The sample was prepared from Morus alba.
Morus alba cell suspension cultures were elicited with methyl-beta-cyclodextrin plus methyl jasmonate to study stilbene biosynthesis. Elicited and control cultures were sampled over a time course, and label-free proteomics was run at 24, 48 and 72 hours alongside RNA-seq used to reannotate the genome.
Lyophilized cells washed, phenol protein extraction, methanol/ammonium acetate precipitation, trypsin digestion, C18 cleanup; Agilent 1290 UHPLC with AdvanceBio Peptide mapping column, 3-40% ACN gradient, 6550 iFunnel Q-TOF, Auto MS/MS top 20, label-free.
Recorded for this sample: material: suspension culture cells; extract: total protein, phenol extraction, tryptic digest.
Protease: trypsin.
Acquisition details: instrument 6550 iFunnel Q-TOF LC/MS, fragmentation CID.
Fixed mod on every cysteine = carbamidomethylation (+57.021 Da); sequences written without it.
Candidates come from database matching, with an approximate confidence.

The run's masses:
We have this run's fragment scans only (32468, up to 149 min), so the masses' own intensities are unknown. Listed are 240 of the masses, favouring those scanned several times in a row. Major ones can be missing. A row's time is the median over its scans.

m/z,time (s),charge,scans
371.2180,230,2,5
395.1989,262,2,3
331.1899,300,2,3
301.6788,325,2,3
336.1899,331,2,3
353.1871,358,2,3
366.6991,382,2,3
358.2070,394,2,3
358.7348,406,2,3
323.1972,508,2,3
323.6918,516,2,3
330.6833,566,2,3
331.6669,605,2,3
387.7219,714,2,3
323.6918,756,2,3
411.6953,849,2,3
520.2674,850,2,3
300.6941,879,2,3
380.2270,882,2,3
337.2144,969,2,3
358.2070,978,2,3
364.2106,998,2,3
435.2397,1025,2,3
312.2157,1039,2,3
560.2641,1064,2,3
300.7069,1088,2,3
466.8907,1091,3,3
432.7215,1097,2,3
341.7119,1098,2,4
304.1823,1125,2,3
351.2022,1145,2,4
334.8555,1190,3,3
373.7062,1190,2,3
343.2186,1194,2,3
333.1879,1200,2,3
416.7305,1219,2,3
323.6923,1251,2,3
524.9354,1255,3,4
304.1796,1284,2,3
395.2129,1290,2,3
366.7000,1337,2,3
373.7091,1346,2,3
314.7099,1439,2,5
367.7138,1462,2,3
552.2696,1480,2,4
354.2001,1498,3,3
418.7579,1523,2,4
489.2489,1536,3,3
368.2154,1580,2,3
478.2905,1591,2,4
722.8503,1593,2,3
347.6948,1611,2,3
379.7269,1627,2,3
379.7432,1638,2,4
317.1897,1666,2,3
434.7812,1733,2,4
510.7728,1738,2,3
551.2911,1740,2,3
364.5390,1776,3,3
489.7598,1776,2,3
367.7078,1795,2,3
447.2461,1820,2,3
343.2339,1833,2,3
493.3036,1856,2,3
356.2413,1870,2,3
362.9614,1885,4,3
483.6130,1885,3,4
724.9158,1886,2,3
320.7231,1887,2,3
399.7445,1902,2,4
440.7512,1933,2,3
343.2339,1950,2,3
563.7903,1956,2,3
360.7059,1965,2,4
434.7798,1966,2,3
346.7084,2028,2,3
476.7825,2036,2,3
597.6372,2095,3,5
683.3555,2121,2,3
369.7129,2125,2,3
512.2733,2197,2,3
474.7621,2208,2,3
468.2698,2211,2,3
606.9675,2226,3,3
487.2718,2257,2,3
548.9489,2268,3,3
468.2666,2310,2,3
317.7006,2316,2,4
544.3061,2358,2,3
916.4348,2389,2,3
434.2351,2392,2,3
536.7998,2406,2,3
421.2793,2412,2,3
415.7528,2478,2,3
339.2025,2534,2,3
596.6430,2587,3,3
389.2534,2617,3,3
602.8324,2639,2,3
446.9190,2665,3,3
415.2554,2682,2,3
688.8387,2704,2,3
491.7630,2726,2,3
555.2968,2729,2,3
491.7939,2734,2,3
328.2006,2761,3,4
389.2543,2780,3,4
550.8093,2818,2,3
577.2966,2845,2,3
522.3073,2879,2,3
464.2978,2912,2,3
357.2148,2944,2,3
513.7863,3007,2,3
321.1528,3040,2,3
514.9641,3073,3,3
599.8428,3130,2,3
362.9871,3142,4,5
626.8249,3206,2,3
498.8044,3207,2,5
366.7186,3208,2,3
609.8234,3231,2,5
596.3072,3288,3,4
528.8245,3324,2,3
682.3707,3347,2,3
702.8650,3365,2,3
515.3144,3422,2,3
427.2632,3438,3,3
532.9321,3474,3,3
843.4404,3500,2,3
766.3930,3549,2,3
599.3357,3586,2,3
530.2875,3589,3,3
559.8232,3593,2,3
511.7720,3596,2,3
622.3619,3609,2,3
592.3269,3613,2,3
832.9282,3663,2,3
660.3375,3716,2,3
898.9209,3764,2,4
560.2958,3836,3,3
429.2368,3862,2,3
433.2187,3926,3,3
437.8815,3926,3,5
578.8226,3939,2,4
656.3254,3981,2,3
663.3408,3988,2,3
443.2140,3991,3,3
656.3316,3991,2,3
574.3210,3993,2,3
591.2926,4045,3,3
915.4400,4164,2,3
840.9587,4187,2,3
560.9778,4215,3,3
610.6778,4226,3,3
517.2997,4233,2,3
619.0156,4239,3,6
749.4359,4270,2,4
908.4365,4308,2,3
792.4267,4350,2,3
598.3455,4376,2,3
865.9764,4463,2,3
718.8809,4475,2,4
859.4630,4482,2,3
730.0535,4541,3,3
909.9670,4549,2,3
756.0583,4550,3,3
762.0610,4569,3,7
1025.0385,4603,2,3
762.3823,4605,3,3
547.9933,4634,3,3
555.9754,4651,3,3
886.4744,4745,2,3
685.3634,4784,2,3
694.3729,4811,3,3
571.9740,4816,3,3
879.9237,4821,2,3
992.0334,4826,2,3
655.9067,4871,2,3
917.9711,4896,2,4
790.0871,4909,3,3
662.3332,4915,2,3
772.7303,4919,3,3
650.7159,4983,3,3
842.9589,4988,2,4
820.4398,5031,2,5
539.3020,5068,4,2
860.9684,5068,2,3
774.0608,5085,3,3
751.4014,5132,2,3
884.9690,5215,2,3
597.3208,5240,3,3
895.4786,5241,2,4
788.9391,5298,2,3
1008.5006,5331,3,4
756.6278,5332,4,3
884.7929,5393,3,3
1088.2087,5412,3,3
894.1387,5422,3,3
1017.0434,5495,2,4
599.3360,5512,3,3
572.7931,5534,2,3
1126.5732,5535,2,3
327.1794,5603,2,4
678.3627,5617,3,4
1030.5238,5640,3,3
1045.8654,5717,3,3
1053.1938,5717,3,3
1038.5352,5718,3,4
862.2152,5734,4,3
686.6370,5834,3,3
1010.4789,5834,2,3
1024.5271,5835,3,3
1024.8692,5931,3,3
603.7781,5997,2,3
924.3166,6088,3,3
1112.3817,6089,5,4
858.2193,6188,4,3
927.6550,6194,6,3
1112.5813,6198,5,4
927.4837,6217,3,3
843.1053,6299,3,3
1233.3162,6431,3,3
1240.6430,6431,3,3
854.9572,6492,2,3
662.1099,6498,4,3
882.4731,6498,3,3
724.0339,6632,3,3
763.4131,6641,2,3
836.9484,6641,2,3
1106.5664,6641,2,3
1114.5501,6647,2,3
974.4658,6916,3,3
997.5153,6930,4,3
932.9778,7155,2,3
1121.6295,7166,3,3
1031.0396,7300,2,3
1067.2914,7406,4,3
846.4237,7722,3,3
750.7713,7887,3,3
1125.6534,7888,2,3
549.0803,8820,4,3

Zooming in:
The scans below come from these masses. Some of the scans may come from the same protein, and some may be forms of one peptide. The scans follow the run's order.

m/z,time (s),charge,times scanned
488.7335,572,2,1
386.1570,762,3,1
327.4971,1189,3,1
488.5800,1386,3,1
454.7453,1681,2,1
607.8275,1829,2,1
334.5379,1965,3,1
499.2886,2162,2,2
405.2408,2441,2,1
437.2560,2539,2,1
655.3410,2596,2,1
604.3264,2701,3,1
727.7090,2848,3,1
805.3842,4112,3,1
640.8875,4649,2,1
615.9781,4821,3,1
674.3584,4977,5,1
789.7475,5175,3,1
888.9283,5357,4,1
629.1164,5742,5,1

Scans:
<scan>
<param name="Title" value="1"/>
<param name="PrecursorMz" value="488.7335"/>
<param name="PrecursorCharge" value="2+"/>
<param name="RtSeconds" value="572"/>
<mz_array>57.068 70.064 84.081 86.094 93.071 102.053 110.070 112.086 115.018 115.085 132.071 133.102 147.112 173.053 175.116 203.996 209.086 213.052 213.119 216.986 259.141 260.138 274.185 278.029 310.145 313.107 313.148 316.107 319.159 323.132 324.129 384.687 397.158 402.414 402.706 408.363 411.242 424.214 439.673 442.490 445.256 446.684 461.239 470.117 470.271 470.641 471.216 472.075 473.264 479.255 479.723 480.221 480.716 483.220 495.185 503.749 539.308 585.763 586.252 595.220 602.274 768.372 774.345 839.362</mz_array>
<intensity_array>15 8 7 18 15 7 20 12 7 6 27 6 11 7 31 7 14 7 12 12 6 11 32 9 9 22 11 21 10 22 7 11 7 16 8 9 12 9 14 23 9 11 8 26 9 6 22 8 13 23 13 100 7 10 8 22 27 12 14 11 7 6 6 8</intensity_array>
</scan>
What each peak is: {"y1": 175.116, "y2": 274.185, "y3": 411.242, "y5": 539.308, "y7": 768.372, "y7++": 384.687, "b3": 323.132, "b5": 495.185, "y6-NH3++": 319.159, "y8-H2O++": 424.214, "precursor-H2O++": 479.723, "precursor-NH3++": 480.221, "immonium P": 70.064, "immonium H": 110.070, "immonium R-NH3": 112.086}
Peptide matches:
- (-17.03)-QPNDGAHVR | 99%
Protein: phosphopyruvate hydratase (L484_004312, W9SEQ1, Morus notabilis)

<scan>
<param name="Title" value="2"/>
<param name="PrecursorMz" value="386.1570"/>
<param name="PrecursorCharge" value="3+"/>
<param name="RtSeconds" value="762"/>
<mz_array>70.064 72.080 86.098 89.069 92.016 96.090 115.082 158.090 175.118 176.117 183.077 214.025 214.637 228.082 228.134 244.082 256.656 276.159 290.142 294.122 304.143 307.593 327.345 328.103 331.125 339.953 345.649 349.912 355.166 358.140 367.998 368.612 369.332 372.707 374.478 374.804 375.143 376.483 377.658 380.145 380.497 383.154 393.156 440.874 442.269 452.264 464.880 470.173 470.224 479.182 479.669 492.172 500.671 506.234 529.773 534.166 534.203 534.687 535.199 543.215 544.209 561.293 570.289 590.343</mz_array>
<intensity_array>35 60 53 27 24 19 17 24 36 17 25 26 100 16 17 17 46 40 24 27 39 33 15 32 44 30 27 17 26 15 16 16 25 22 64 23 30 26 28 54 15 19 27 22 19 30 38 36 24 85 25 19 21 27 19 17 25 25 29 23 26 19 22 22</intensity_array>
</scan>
What each peak is: {"y1": 175.118, "y2": 290.142, "y5": 561.293, "y7++": 393.156, "y9++": 479.182, "y10++": 543.215, "y1-NH3": 158.090, "y9-H2O++": 470.173, "y10-H2O++": 534.203, "y10-NH3++": 534.687, "b2-NH3": 183.077, "precursor-H2O+++": 380.145, "immonium L/I": 86.098}
Peptide matches:
- AQGDADSALDR and a calcium ion in place of two protons (+37.947 Da), position not fixed by the fragments | 90%
Protein: 40S ribosomal protein S21 (L484_023537, W9R6P8, Morus notabilis)

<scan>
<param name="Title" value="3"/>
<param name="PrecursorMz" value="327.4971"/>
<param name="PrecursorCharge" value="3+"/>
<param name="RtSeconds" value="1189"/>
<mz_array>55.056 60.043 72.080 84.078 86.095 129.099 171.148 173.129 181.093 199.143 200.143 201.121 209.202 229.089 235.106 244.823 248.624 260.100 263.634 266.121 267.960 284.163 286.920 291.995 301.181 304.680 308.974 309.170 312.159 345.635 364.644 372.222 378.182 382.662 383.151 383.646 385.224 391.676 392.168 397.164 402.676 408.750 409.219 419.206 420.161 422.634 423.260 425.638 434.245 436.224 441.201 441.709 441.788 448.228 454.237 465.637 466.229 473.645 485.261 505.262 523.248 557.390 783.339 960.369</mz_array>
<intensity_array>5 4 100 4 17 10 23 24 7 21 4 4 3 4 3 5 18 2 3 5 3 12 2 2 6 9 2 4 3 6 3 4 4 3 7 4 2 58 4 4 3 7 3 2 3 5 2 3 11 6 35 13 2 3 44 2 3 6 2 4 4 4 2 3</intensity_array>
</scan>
What each peak is: {"y5++": 391.676, "y6++": 441.201, "b2": 199.143, "b4++": 248.624, "a2": 171.148, "internal VCH": 397.164, "immonium V": 72.080}
Peptide matches:
- VVCHFYR | 55%
- something else | 45%
Protein: Thioredoxin domain-containing protein 9-like protein (L484_011499, W9RH59, Morus notabilis), if the peptide is right

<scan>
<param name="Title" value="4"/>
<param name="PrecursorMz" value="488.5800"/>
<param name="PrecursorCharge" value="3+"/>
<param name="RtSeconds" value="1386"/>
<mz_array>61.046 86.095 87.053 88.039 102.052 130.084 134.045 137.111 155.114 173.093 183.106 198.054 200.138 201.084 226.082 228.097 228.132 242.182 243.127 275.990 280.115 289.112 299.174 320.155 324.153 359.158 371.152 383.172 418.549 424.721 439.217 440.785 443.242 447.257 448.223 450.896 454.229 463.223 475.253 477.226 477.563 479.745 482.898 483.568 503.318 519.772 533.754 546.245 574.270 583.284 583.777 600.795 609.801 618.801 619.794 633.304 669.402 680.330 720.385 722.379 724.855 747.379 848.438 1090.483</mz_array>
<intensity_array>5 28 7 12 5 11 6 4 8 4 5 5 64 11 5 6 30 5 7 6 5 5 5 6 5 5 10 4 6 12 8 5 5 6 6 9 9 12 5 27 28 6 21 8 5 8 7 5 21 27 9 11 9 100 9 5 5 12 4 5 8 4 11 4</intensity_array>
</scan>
What each peak is: {"y4": 503.318, "y6": 747.379, "y7": 848.438, "y7++": 424.721, "y8++": 475.253, "y10++": 583.284, "y11++": 618.801, "b2": 228.132, "b3": 299.174, "y10-H2O++": 574.270, "y11-H2O++": 609.801, "a2": 200.138, "precursor-NH3+++": 482.898, "immonium L/I": 86.095, "immonium D": 88.039}
Peptide matches:
- NLAESTTEDDLKK | 99%
Protein: Polyadenylate-binding protein (L484_007218, W9QTQ3, Morus notabilis)

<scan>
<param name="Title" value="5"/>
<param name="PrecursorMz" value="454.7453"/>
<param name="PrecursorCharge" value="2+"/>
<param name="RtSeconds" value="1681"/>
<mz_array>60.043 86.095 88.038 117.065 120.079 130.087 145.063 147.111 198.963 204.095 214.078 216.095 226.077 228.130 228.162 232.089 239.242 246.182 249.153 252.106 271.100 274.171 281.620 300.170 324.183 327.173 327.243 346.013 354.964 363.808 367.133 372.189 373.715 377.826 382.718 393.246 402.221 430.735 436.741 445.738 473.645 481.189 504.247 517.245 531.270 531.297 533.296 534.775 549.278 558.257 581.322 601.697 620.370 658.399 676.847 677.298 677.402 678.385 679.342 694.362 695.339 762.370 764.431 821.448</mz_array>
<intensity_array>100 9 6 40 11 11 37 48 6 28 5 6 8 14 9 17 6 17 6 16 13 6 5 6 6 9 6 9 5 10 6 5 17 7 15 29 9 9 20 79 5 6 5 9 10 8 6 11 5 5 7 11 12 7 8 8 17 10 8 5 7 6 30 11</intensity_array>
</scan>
What each peak is: {"y1": 147.111, "y2": 246.182, "y3": 393.246, "y5": 620.370, "y6": 677.402, "y7": 764.431, "y7++": 382.718, "y8": 821.448, "b2": 145.063, "b3": 232.089, "b8": 762.370, "y1-NH3": 130.087, "y7-H2O++": 373.715, "y8-H2O++": 402.221, "b3-H2O": 214.078, "b4-H2O": 271.100, "a2": 117.065, "a3": 204.095, "precursor-H2O++": 445.738, "internal SGNI": 372.189, "immonium S": 60.043, "immonium L/I": 86.095, "immonium F": 120.079}
Peptide matches:
- SGSGNIFVK | 99%
Protein: Polyadenylate-binding protein (L484_007218, W9QTQ3, Morus notabilis)

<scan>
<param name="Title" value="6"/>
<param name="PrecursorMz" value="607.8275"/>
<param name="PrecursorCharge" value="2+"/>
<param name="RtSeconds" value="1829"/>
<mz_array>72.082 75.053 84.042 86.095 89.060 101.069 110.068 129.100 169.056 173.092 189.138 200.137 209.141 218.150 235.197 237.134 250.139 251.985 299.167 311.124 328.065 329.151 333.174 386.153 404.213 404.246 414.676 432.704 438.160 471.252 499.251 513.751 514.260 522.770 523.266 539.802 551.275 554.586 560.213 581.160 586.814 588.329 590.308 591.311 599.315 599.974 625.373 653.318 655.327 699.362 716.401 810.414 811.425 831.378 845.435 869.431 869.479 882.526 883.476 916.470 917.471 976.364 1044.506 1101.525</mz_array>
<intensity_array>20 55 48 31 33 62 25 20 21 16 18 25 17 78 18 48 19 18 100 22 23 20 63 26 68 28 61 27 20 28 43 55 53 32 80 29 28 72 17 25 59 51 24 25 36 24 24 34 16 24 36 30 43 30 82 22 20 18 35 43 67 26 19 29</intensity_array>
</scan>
What each peak is: {"y2": 218.150, "y3": 333.174, "y4": 404.213, "y6": 588.329, "y7": 716.401, "y8": 845.435, "y9": 916.470, "y10++": 522.770, "y11++": 551.275, "b3": 299.167, "b5": 499.251, "b8": 811.425, "y1-H2O": 129.100, "y2-H2O": 200.137, "y7-NH3": 699.362, "y10-NH3++": 514.260, "a5": 471.252, "precursor-NH3++": 599.315, "immonium L/I": 86.095, "immonium Q": 101.069}
Peptide matches:
- LGQAEQALADAK | 90%
Protein: Putative ankyrin repeat protein (L484_024564, W9RTB3, Morus notabilis)

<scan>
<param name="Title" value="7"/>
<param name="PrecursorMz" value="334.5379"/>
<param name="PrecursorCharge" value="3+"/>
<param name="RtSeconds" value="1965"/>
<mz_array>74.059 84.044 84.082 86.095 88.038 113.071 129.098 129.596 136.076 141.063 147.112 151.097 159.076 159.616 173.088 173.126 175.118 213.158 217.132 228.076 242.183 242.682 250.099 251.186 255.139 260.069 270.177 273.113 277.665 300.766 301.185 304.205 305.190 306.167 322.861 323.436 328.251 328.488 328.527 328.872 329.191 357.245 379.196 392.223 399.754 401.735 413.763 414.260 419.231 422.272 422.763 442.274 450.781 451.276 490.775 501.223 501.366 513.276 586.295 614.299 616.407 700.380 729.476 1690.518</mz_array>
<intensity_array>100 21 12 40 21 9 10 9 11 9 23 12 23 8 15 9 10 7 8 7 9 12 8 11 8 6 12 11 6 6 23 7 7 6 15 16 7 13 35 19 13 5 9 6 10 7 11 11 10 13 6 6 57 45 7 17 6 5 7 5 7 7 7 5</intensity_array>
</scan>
What each peak is: {"y1": 147.112, "y1++": 74.059, "y4": 501.366, "y4++": 251.186, "y5": 616.407, "y6": 729.476, "y7++": 422.272, "y8++": 450.781, "b2": 159.076, "b3": 273.113, "b5": 501.223, "b6": 614.299, "y2-NH3++": 129.596, "y4-NH3++": 242.682, "y7-NH3++": 413.763, "y8-NH3++": 442.274, "b2-H2O": 141.063, "precursor-H2O+++": 328.527, "immonium L/I": 86.095, "immonium D": 88.038}
Peptide matches:
- TGNLDLLKK | 98%
Protein: Putative ankyrin repeat protein (L484_024564, W9RTB3, Morus notabilis)

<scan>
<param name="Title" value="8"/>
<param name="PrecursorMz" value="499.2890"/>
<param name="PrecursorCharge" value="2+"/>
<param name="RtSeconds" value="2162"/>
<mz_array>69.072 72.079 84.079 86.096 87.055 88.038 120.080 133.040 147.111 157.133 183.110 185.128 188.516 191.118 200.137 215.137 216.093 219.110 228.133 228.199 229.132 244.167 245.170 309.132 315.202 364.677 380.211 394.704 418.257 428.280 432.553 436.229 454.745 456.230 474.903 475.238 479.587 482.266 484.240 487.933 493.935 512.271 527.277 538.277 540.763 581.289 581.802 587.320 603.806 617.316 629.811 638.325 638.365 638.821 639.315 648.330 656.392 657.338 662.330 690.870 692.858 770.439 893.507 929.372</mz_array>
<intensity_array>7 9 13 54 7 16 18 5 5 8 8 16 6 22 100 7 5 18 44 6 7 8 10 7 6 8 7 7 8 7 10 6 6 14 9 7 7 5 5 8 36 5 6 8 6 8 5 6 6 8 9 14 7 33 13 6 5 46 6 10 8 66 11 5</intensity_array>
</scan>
What each peak is: {"y1": 147.111, "y2": 244.167, "y3": 315.202, "y4": 428.280, "y6": 656.392, "y7": 770.439, "b2": 228.133, "a1": 87.055, "a2": 200.137, "immonium V": 72.079, "immonium K-NH3": 84.079, "immonium L/I": 86.096}
Peptide matches:
- NINEVLAPK | 99%
Protein: phosphopyruvate hydratase (L484_004312, W9SEQ1, Morus notabilis)

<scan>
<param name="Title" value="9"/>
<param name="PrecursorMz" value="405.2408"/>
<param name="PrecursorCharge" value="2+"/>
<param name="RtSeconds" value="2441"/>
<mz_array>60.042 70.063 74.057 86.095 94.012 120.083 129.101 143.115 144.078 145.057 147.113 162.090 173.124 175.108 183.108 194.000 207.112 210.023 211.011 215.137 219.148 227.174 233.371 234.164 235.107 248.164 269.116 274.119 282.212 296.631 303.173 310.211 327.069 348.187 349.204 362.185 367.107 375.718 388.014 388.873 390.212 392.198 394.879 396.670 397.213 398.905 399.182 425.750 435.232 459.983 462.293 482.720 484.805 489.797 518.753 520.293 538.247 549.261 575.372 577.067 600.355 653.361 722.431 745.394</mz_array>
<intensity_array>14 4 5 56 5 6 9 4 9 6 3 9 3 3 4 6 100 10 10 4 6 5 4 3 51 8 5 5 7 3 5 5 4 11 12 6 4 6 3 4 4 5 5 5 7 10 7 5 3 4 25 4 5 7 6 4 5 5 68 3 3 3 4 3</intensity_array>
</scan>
What each peak is: {"y1": 147.113, "y2": 248.164, "y3": 349.204, "y4": 462.293, "y5": 575.372, "y6": 722.431, "b2": 235.107, "b3": 348.187, "y1-H2O": 129.101, "a2": 207.112, "internal LT": 215.137, "internal IL": 227.174, "immonium L/I": 86.095, "immonium F": 120.083}
Peptide matches:
- SFILTTK | 99%
Protein: Purple acid phosphatase (L484_019286, W9SG88, Morus notabilis)

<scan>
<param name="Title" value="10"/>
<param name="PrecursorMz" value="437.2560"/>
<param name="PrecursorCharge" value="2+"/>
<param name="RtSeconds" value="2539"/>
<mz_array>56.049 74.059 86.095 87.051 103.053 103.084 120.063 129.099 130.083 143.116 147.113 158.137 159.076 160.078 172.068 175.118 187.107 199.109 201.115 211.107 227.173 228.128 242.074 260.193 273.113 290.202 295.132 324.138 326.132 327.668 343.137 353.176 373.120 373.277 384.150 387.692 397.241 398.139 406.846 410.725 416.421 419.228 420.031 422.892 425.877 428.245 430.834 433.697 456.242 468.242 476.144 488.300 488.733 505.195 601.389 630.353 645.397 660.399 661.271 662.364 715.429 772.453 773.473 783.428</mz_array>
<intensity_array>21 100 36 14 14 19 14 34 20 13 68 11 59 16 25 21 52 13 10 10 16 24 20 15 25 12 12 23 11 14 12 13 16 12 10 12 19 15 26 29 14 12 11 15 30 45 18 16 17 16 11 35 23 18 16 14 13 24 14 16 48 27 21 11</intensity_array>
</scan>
Relative to scan 7, this peptide measures about 128.09 Da lighter. Shared peaks include that scan's b2, b3 and y1. Moved by the same mass: scan 7's y4 to 373.277 (y3 here), y5 to 488.300 (y4 here), y6 to 601.389 (y5 here).
What each peak is: {"y1": 147.113, "y2": 260.193, "y3": 373.277, "y4": 488.300, "y5": 601.389, "y6": 715.429, "y7": 772.453, "b2": 159.076, "b3": 273.113, "y1-NH3": 130.083, "a1": 74.059, "precursor-H2O++": 428.245, "internal NLDL": 456.242, "immonium L/I": 86.095, "b2 isotope": 160.078}
Peptide matches:
- TGNLDLLK | 99%
Protein: Putative ankyrin repeat protein (L484_024564, W9RTB3, Morus notabilis)

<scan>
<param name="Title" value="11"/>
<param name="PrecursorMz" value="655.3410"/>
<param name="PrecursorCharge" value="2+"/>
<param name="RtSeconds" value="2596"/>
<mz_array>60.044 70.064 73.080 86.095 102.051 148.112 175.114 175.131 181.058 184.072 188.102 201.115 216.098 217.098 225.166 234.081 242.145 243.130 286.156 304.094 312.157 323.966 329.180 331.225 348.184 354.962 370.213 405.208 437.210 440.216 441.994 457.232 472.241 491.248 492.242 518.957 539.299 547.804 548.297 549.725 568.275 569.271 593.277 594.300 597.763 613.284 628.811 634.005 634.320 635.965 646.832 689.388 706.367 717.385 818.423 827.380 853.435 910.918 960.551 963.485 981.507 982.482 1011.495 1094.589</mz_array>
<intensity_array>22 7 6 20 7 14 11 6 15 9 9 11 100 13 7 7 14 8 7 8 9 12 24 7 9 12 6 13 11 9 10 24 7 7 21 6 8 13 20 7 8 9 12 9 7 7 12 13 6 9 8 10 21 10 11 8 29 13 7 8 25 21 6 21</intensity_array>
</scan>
What each peak is: {"y4": 348.184, "y5": 405.208, "y6": 492.242, "y7": 593.277, "y8": 706.367, "y9": 853.435, "y10": 981.507, "y10++": 491.248, "y11": 1094.589, "y11++": 547.804, "b2": 216.098, "b3": 329.180, "b4": 457.232, "b6": 717.385, "b7": 818.423, "y10-H2O": 963.485, "b3-NH3": 312.157, "b4-NH3": 440.216, "a1": 60.044, "a2": 188.102, "precursor-NH3++": 646.832, "immonium L/I": 86.095}
Peptide matches:
- SQIQFLTSGGGSK | 99%
Protein: Purple acid phosphatase (L484_019286, W9SG88, Morus notabilis)

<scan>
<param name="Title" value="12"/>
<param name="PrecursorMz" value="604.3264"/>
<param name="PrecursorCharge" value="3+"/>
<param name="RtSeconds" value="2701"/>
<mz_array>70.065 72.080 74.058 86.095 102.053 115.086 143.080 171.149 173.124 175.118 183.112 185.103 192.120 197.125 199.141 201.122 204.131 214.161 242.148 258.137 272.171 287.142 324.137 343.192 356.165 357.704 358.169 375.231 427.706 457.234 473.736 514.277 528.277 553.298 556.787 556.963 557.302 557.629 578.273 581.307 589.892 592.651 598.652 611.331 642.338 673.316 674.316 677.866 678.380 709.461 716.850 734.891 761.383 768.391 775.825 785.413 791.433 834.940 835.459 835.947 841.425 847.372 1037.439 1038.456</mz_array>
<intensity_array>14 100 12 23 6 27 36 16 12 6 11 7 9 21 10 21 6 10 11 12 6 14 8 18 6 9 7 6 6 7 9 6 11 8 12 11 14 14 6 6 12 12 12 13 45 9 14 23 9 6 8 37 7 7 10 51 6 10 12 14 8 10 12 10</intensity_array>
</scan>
What each peak is: {"y1": 175.118, "y3": 375.231, "y11++": 642.338, "y12++": 677.866, "y13++": 734.891, "y14++": 785.413, "y15++": 834.940, "y15+++": 556.963, "b2": 143.080, "b3": 242.148, "b4": 343.192, "b5": 457.234, "b6": 528.277, "a2": 115.086, "precursor-NH3+++": 598.652, "internal VT-H2O": 183.112, "internal VT": 201.122, "immonium P": 70.065, "immonium V": 72.080, "immonium L/I": 86.095, "immonium E": 102.053, "y15+++ isotope": 557.302}
Peptide matches:
- AAVTNAPRPNAELMISR | 90%
Protein: Phosphorylated carbohydrates phosphatase (L484_023341, W9S5E8, Morus notabilis)

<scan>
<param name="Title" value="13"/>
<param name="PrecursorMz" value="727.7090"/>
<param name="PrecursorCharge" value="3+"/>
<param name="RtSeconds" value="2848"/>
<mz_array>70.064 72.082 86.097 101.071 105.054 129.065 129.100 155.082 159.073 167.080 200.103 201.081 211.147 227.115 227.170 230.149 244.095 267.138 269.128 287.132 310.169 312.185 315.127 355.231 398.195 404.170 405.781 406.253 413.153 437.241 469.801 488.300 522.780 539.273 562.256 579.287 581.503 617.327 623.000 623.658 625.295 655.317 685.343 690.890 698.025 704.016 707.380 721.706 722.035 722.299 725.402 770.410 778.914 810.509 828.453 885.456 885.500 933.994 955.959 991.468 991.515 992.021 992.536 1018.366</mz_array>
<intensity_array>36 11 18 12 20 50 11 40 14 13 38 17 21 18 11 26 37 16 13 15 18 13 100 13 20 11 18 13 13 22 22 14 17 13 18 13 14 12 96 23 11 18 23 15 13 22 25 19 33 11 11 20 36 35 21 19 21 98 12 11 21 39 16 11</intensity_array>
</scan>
What each peak is: {"y8": 810.509, "y9++": 469.801, "y15++": 778.914, "y16++": 828.453, "y17++": 885.456, "y18++": 933.994, "y19++": 991.515, "b2": 129.065, "b3": 200.103, "b4": 315.127, "b7": 625.295, "y15-NH3++": 770.410, "a2": 101.071, "a4": 287.132, "precursor-H2O+++": 721.706, "precursor-NH3+++": 722.035, "internal LVAA": 355.231, "immonium P": 70.064, "immonium V": 72.082, "immonium L/I": 86.097, "y19++ isotope": 992.021}
Peptide matches:
- AGADPNVTDEDGTKPILVAAAR | 90%
Protein: Putative ankyrin repeat protein (L484_024564, W9RTB3, Morus notabilis)

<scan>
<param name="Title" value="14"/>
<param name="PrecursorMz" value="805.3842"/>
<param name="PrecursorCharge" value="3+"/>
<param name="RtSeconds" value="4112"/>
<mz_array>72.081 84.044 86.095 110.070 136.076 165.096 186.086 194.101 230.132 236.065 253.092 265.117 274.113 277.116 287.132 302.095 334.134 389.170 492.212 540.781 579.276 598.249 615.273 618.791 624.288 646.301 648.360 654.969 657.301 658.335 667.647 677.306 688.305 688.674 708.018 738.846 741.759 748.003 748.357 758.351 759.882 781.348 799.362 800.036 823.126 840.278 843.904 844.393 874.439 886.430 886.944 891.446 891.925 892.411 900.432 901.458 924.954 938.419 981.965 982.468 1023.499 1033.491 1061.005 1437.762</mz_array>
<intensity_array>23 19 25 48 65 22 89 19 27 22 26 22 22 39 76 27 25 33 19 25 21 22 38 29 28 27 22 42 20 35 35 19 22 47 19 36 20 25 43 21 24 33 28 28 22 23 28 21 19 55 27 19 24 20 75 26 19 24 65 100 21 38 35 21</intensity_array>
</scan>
What each peak is: {"y5": 615.273, "b2": 253.092, "b14++": 758.351, "b17++": 900.432, "b18++": 981.965, "b20++": 1061.005, "y2-NH3": 277.116, "y3-NH3": 334.134, "y5-NH3": 598.249, "y12-H2O++": 688.305, "b5-H2O": 492.212, "b17-NH3++": 891.925, "internal TGQ": 287.132, "immonium V": 72.081, "immonium E-H2O": 84.044, "immonium L/I": 86.095, "immonium H": 110.070, "immonium Y": 136.076, "b18++ isotope": 982.468}
Peptide matches:
- DHASVQINVGHLDENGIYTGQF | 90%
Protein: 40S ribosomal protein S21 (L484_023537, W9R6P8, Morus notabilis)

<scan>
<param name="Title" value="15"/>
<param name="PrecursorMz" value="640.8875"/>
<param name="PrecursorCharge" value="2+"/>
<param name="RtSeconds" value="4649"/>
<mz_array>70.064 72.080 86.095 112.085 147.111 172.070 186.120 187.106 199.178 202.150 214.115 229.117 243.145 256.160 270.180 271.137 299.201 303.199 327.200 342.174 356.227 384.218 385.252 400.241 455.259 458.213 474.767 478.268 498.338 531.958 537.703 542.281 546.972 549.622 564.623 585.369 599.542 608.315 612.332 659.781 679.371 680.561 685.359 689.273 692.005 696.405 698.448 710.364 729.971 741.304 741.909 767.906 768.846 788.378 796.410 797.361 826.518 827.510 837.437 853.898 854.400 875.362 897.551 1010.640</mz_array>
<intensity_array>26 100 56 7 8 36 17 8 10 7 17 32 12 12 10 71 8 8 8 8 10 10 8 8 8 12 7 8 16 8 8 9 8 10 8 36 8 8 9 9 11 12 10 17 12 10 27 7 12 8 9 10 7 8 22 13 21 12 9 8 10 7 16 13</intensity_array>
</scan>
What each peak is: {"y4": 498.338, "y5": 585.369, "y6": 698.448, "y7": 826.518, "y8": 897.551, "y9": 1010.640, "b2": 172.070, "b3": 271.137, "b4": 384.218, "b5": 455.259, "b7": 696.405, "b7-NH3": 679.371, "a3": 243.145, "a4": 356.227, "internal NVL": 327.200, "immonium P": 70.064, "immonium V": 72.080, "immonium L/I": 86.095, "immonium R-NH3": 112.085}
Peptide matches:
- GNVLAQLSPILR | 99%
Protein: Purple acid phosphatase (L484_019286, W9SG88, Morus notabilis)

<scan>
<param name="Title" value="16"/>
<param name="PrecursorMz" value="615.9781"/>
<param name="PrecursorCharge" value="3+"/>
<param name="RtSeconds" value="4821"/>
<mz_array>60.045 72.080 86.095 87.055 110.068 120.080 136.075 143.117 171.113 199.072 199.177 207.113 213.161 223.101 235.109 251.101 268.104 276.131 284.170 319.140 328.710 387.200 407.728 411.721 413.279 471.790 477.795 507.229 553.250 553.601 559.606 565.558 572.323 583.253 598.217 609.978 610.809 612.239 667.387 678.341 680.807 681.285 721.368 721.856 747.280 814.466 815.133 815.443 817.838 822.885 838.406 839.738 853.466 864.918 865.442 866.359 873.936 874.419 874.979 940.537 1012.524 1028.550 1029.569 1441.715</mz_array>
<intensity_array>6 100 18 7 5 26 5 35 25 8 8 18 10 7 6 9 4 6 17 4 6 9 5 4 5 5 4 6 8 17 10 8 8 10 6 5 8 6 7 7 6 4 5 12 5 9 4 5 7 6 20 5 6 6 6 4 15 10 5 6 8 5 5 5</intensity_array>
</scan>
What each peak is: {"y2": 284.170, "y6": 667.387, "y7": 814.466, "y7++": 407.728, "y9": 1028.550, "y12": 1441.715, "y12++": 721.368, "y14++": 838.406, "y15++": 873.936, "b2": 171.113, "y15-H2O++": 864.918, "b4-H2O": 387.200, "a2": 143.117, "precursor-H2O+++": 609.978, "internal SF-CO": 207.113, "internal VL": 213.161, "internal SF": 235.109, "internal SY": 251.101, "internal FGN": 319.140, "immonium S": 60.045, "immonium V": 72.080, "immonium L/I": 86.095, "immonium N": 87.055, "immonium F": 120.080, "immonium Y": 136.075}
Peptide matches:
- VASFSYYDVFGNVLHK | 90%
Protein: Purple acid phosphatase (L484_019286, W9SG88, Morus notabilis)

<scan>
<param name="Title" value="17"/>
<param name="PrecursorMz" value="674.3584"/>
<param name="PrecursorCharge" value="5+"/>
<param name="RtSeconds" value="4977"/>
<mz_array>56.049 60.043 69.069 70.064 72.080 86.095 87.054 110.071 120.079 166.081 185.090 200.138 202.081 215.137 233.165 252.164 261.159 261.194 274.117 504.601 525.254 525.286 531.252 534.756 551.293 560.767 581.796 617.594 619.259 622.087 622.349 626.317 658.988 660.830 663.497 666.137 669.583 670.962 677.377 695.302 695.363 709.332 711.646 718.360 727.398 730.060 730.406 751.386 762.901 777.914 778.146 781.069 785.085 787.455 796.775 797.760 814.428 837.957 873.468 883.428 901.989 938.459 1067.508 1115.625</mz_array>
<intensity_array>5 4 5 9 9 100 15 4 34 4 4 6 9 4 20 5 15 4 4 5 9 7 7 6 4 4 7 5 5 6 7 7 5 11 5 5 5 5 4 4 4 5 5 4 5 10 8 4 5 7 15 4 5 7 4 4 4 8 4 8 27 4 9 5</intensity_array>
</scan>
What each peak is: {"y7": 787.455, "y11": 1115.625, "y15+++": 525.286, "y16++": 837.957, "y17++": 873.468, "y18++": 901.989, "y20+++": 677.377, "y22+++": 730.060, "y24+++": 796.775, "b2": 261.159, "b8": 883.428, "b10": 1067.508, "b12++": 626.317, "b10-H2O++": 525.254, "b11-H2O++": 581.796, "b13-H2O++": 660.830, "a2": 233.165, "internal PS": 185.090, "internal SN": 202.081, "immonium S": 60.043, "immonium P": 70.064, "immonium L/I": 86.095, "immonium N": 87.054, "immonium H": 110.071, "immonium F": 120.079}
Peptide matches:
- FLLEHGADPSIASNLGATALHHSAGIGDIELLK | 90%
Protein: Putative ankyrin repeat protein (L484_024564, W9RTB3, Morus notabilis)

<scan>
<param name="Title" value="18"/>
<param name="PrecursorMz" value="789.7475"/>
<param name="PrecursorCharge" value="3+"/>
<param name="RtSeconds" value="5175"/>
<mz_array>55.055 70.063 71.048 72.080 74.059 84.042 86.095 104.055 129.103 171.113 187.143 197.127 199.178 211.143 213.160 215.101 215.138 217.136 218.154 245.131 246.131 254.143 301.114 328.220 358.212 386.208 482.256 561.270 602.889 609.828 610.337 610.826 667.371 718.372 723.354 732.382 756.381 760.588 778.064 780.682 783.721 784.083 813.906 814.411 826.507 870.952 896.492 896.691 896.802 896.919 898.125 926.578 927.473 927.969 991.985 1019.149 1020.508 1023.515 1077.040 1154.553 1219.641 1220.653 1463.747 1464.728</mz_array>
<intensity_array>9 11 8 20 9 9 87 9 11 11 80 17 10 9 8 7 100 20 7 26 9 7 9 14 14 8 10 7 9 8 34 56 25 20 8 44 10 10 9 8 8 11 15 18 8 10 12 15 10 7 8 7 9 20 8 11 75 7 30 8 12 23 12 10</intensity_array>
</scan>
What each peak is: {"y1++": 74.059, "y2": 218.154, "y10": 1154.553, "y13": 1463.747, "y13++": 732.382, "y14++": 813.906, "y16++": 927.473, "y17++": 991.985, "y18++": 1020.508, "y19++": 1077.040, "b2": 215.138, "b3": 328.220, "y1-H2O": 129.103, "y4-NH3": 386.208, "b2-H2O": 197.127, "a2": 187.143, "precursor-NH3+++": 784.083, "internal LG": 171.113, "internal PL": 211.143, "internal LV": 213.160, "internal VD": 215.101, "internal GEN": 301.114, "immonium P": 70.063, "immonium V": 72.080, "immonium L/I": 86.095, "y14++ isotope": 814.411}
Peptide matches:
- TLLGENLYPLVDQLEHENAAK | 90%
Protein: Polyadenylate-binding protein (L484_007218, W9QTQ3, Morus notabilis)

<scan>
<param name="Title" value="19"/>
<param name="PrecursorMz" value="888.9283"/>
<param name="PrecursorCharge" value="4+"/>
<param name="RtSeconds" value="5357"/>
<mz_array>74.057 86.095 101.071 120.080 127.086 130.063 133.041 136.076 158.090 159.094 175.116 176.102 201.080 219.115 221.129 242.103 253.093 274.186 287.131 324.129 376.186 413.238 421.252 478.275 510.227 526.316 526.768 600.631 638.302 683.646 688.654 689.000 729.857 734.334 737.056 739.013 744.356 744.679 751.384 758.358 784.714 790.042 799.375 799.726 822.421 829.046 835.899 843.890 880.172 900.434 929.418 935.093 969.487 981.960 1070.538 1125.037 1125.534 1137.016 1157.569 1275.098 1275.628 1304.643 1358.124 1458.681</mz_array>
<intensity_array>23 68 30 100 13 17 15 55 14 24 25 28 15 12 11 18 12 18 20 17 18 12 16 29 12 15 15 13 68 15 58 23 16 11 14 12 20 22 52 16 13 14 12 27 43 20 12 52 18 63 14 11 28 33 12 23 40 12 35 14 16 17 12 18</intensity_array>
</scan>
Against scan 14, this peptide measures about 1138.55 Da heavier. Shared peaks include that scan's b2, b14++, b17++ and b18++.
What each peak is: {"y1": 175.116, "y2": 274.186, "y3": 421.252, "y4": 478.275, "y5": 638.302, "y7": 822.421, "y8": 969.487, "y9": 1070.538, "y10": 1157.569, "y11": 1304.643, "b2": 253.093, "b3": 324.129, "b5": 510.227, "b7": 751.384, "b7++": 376.186, "b14++": 758.358, "b16++": 843.890, "b17++": 900.434, "b17+++": 600.631, "b18++": 981.960, "b19+++": 688.654, "b21++": 1125.037, "b22+++": 799.375, "y1-NH3": 158.090, "y9-H2O++": 526.768, "b7-NH3": 734.334, "internal TGQ": 287.131, "immonium L/I": 86.095, "immonium Q": 101.071, "immonium F": 120.080, "immonium C(cam)": 133.041, "immonium Y": 136.076, "b21++ isotope": 1125.534}
Peptide matches:
- DHASVQINVGHLDENGIYTGQFSTFALCGFVR | 99%
Protein: 40S ribosomal protein S21 (L484_023537, W9R6P8, Morus notabilis)

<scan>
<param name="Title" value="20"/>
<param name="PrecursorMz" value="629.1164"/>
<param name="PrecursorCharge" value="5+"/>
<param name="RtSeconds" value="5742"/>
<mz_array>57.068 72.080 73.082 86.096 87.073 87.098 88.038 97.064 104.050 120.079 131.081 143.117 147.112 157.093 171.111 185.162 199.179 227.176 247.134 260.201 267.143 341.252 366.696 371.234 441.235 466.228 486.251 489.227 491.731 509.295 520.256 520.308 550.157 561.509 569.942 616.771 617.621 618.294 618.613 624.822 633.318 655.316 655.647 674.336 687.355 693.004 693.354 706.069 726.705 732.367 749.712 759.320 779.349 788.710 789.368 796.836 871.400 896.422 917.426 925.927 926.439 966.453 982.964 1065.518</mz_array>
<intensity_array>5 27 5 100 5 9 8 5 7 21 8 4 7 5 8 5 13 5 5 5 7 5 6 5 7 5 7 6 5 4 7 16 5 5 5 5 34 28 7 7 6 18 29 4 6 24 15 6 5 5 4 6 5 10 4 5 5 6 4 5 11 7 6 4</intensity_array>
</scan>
What each peak is: {"y1": 147.112, "y2": 260.201, "y4": 520.308, "y6++": 366.696, "y13++": 789.368, "y16++": 925.927, "y16+++": 617.621, "y17+++": 655.316, "y18+++": 693.004, "y20+++": 749.712, "b2": 171.111, "b4": 371.234, "b5": 486.251, "b6": 633.318, "b9": 966.453, "b10": 1065.518, "y16-NH3++": 917.426, "a2": 143.117, "immonium V": 72.080, "immonium L/I": 86.096, "immonium D": 88.038, "immonium F": 120.079, "immonium V isotope": 73.082, "immonium L/I isotope": 87.098, "y17+++ isotope": 655.647}
Peptide matches:
- LGLSDFFDAVIIGSECDHAKPHPDPYLK | 99%
Protein: Phosphorylated carbohydrates phosphatase (L484_023341, W9S5E8, Morus notabilis)

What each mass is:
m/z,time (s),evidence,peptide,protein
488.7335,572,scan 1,(-17.03)-QPNDGAHVR,phosphopyruvate hydratase (W9SEQ1)
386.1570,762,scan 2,"AQGDADSALDR, carrying a calcium ion in place of two protons (+37.947 Da) at an undetermined site",40S ribosomal protein S21 (W9R6P8)
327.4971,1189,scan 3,VVCHFYR (uncertain),"Thioredoxin domain-containing protein 9-like protein (W9RH59), if the peptide is right"
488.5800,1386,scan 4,NLAESTTEDDLKK,Polyadenylate-binding protein (W9QTQ3)
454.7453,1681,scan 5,SGSGNIFVK,Polyadenylate-binding protein (W9QTQ3)
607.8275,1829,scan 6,LGQAEQALADAK,Putative ankyrin repeat protein (W9RTB3)
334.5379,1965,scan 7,TGNLDLLKK,Putative ankyrin repeat protein (W9RTB3)
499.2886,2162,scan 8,NINEVLAPK,phosphopyruvate hydratase (W9SEQ1)
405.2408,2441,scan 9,SFILTTK,Purple acid phosphatase (W9SG88)
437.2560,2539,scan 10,TGNLDLLK,Putative ankyrin repeat protein (W9RTB3)
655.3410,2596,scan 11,SQIQFLTSGGGSK,Purple acid phosphatase (W9SG88)
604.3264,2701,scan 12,AAVTNAPRPNAELMISR,Phosphorylated carbohydrates phosphatase (W9S5E8)
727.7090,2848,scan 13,AGADPNVTDEDGTKPILVAAAR,Putative ankyrin repeat protein (W9RTB3)
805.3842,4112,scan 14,DHASVQINVGHLDENGIYTGQF,40S ribosomal protein S21 (W9R6P8)
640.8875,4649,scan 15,GNVLAQLSPILR,Purple acid phosphatase (W9SG88)
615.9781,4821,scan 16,VASFSYYDVFGNVLHK,Purple acid phosphatase (W9SG88)
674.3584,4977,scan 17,FLLEHGADPSIASNLGATALHHSAGIGDIELLK,Putative ankyrin repeat protein (W9RTB3)
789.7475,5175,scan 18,TLLGENLYPLVDQLEHENAAK,Polyadenylate-binding protein (W9QTQ3)
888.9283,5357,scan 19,DHASVQINVGHLDENGIYTGQFSTFALCGFVR,40S ribosomal protein S21 (W9R6P8)
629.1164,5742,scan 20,LGLSDFFDAVIIGSECDHAKPHPDPYLK,Phosphorylated carbohydrates phosphatase (W9S5E8)

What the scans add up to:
- Scans 1 and 8: 2 peptides of phosphopyruvate hydratase (L484_004312, W9SEQ1, Morus notabilis). These scans cover residues 131-139 and 326-334 of its 538 residues.
- Scans 2, 14 and 19: 3 peptides of 40S ribosomal protein S21 (L484_023537, W9R6P8, Morus notabilis). These scans cover residues 28-70 of its 82 residues.
- Scans 4, 5 and 18: 3 peptides of Polyadenylate-binding protein (L484_007218, W9QTQ3, Morus notabilis). These scans cover residues 114-122, 214-226 and 565-585 of its 647 residues.
- Scans 6, 7, 10, 13 and 17: 5 peptides of Putative ankyrin repeat protein (L484_024564, W9RTB3, Morus notabilis). These scans cover residues 24-32, 107-139, 241-262 and 379-390 of its 464 residues.
- Scans 9, 11, 15 and 16: 4 peptides of Purple acid phosphatase (L484_019286, W9SG88, Morus notabilis). These scans cover residues 133-144, 155-161, 269-281 and 313-328 of its 339 residues.
- Scans 12 and 20: 2 peptides of Phosphorylated carbohydrates phosphatase (L484_023341, W9S5E8, Morus notabilis). These scans cover residues 128-172 of its 251 residues.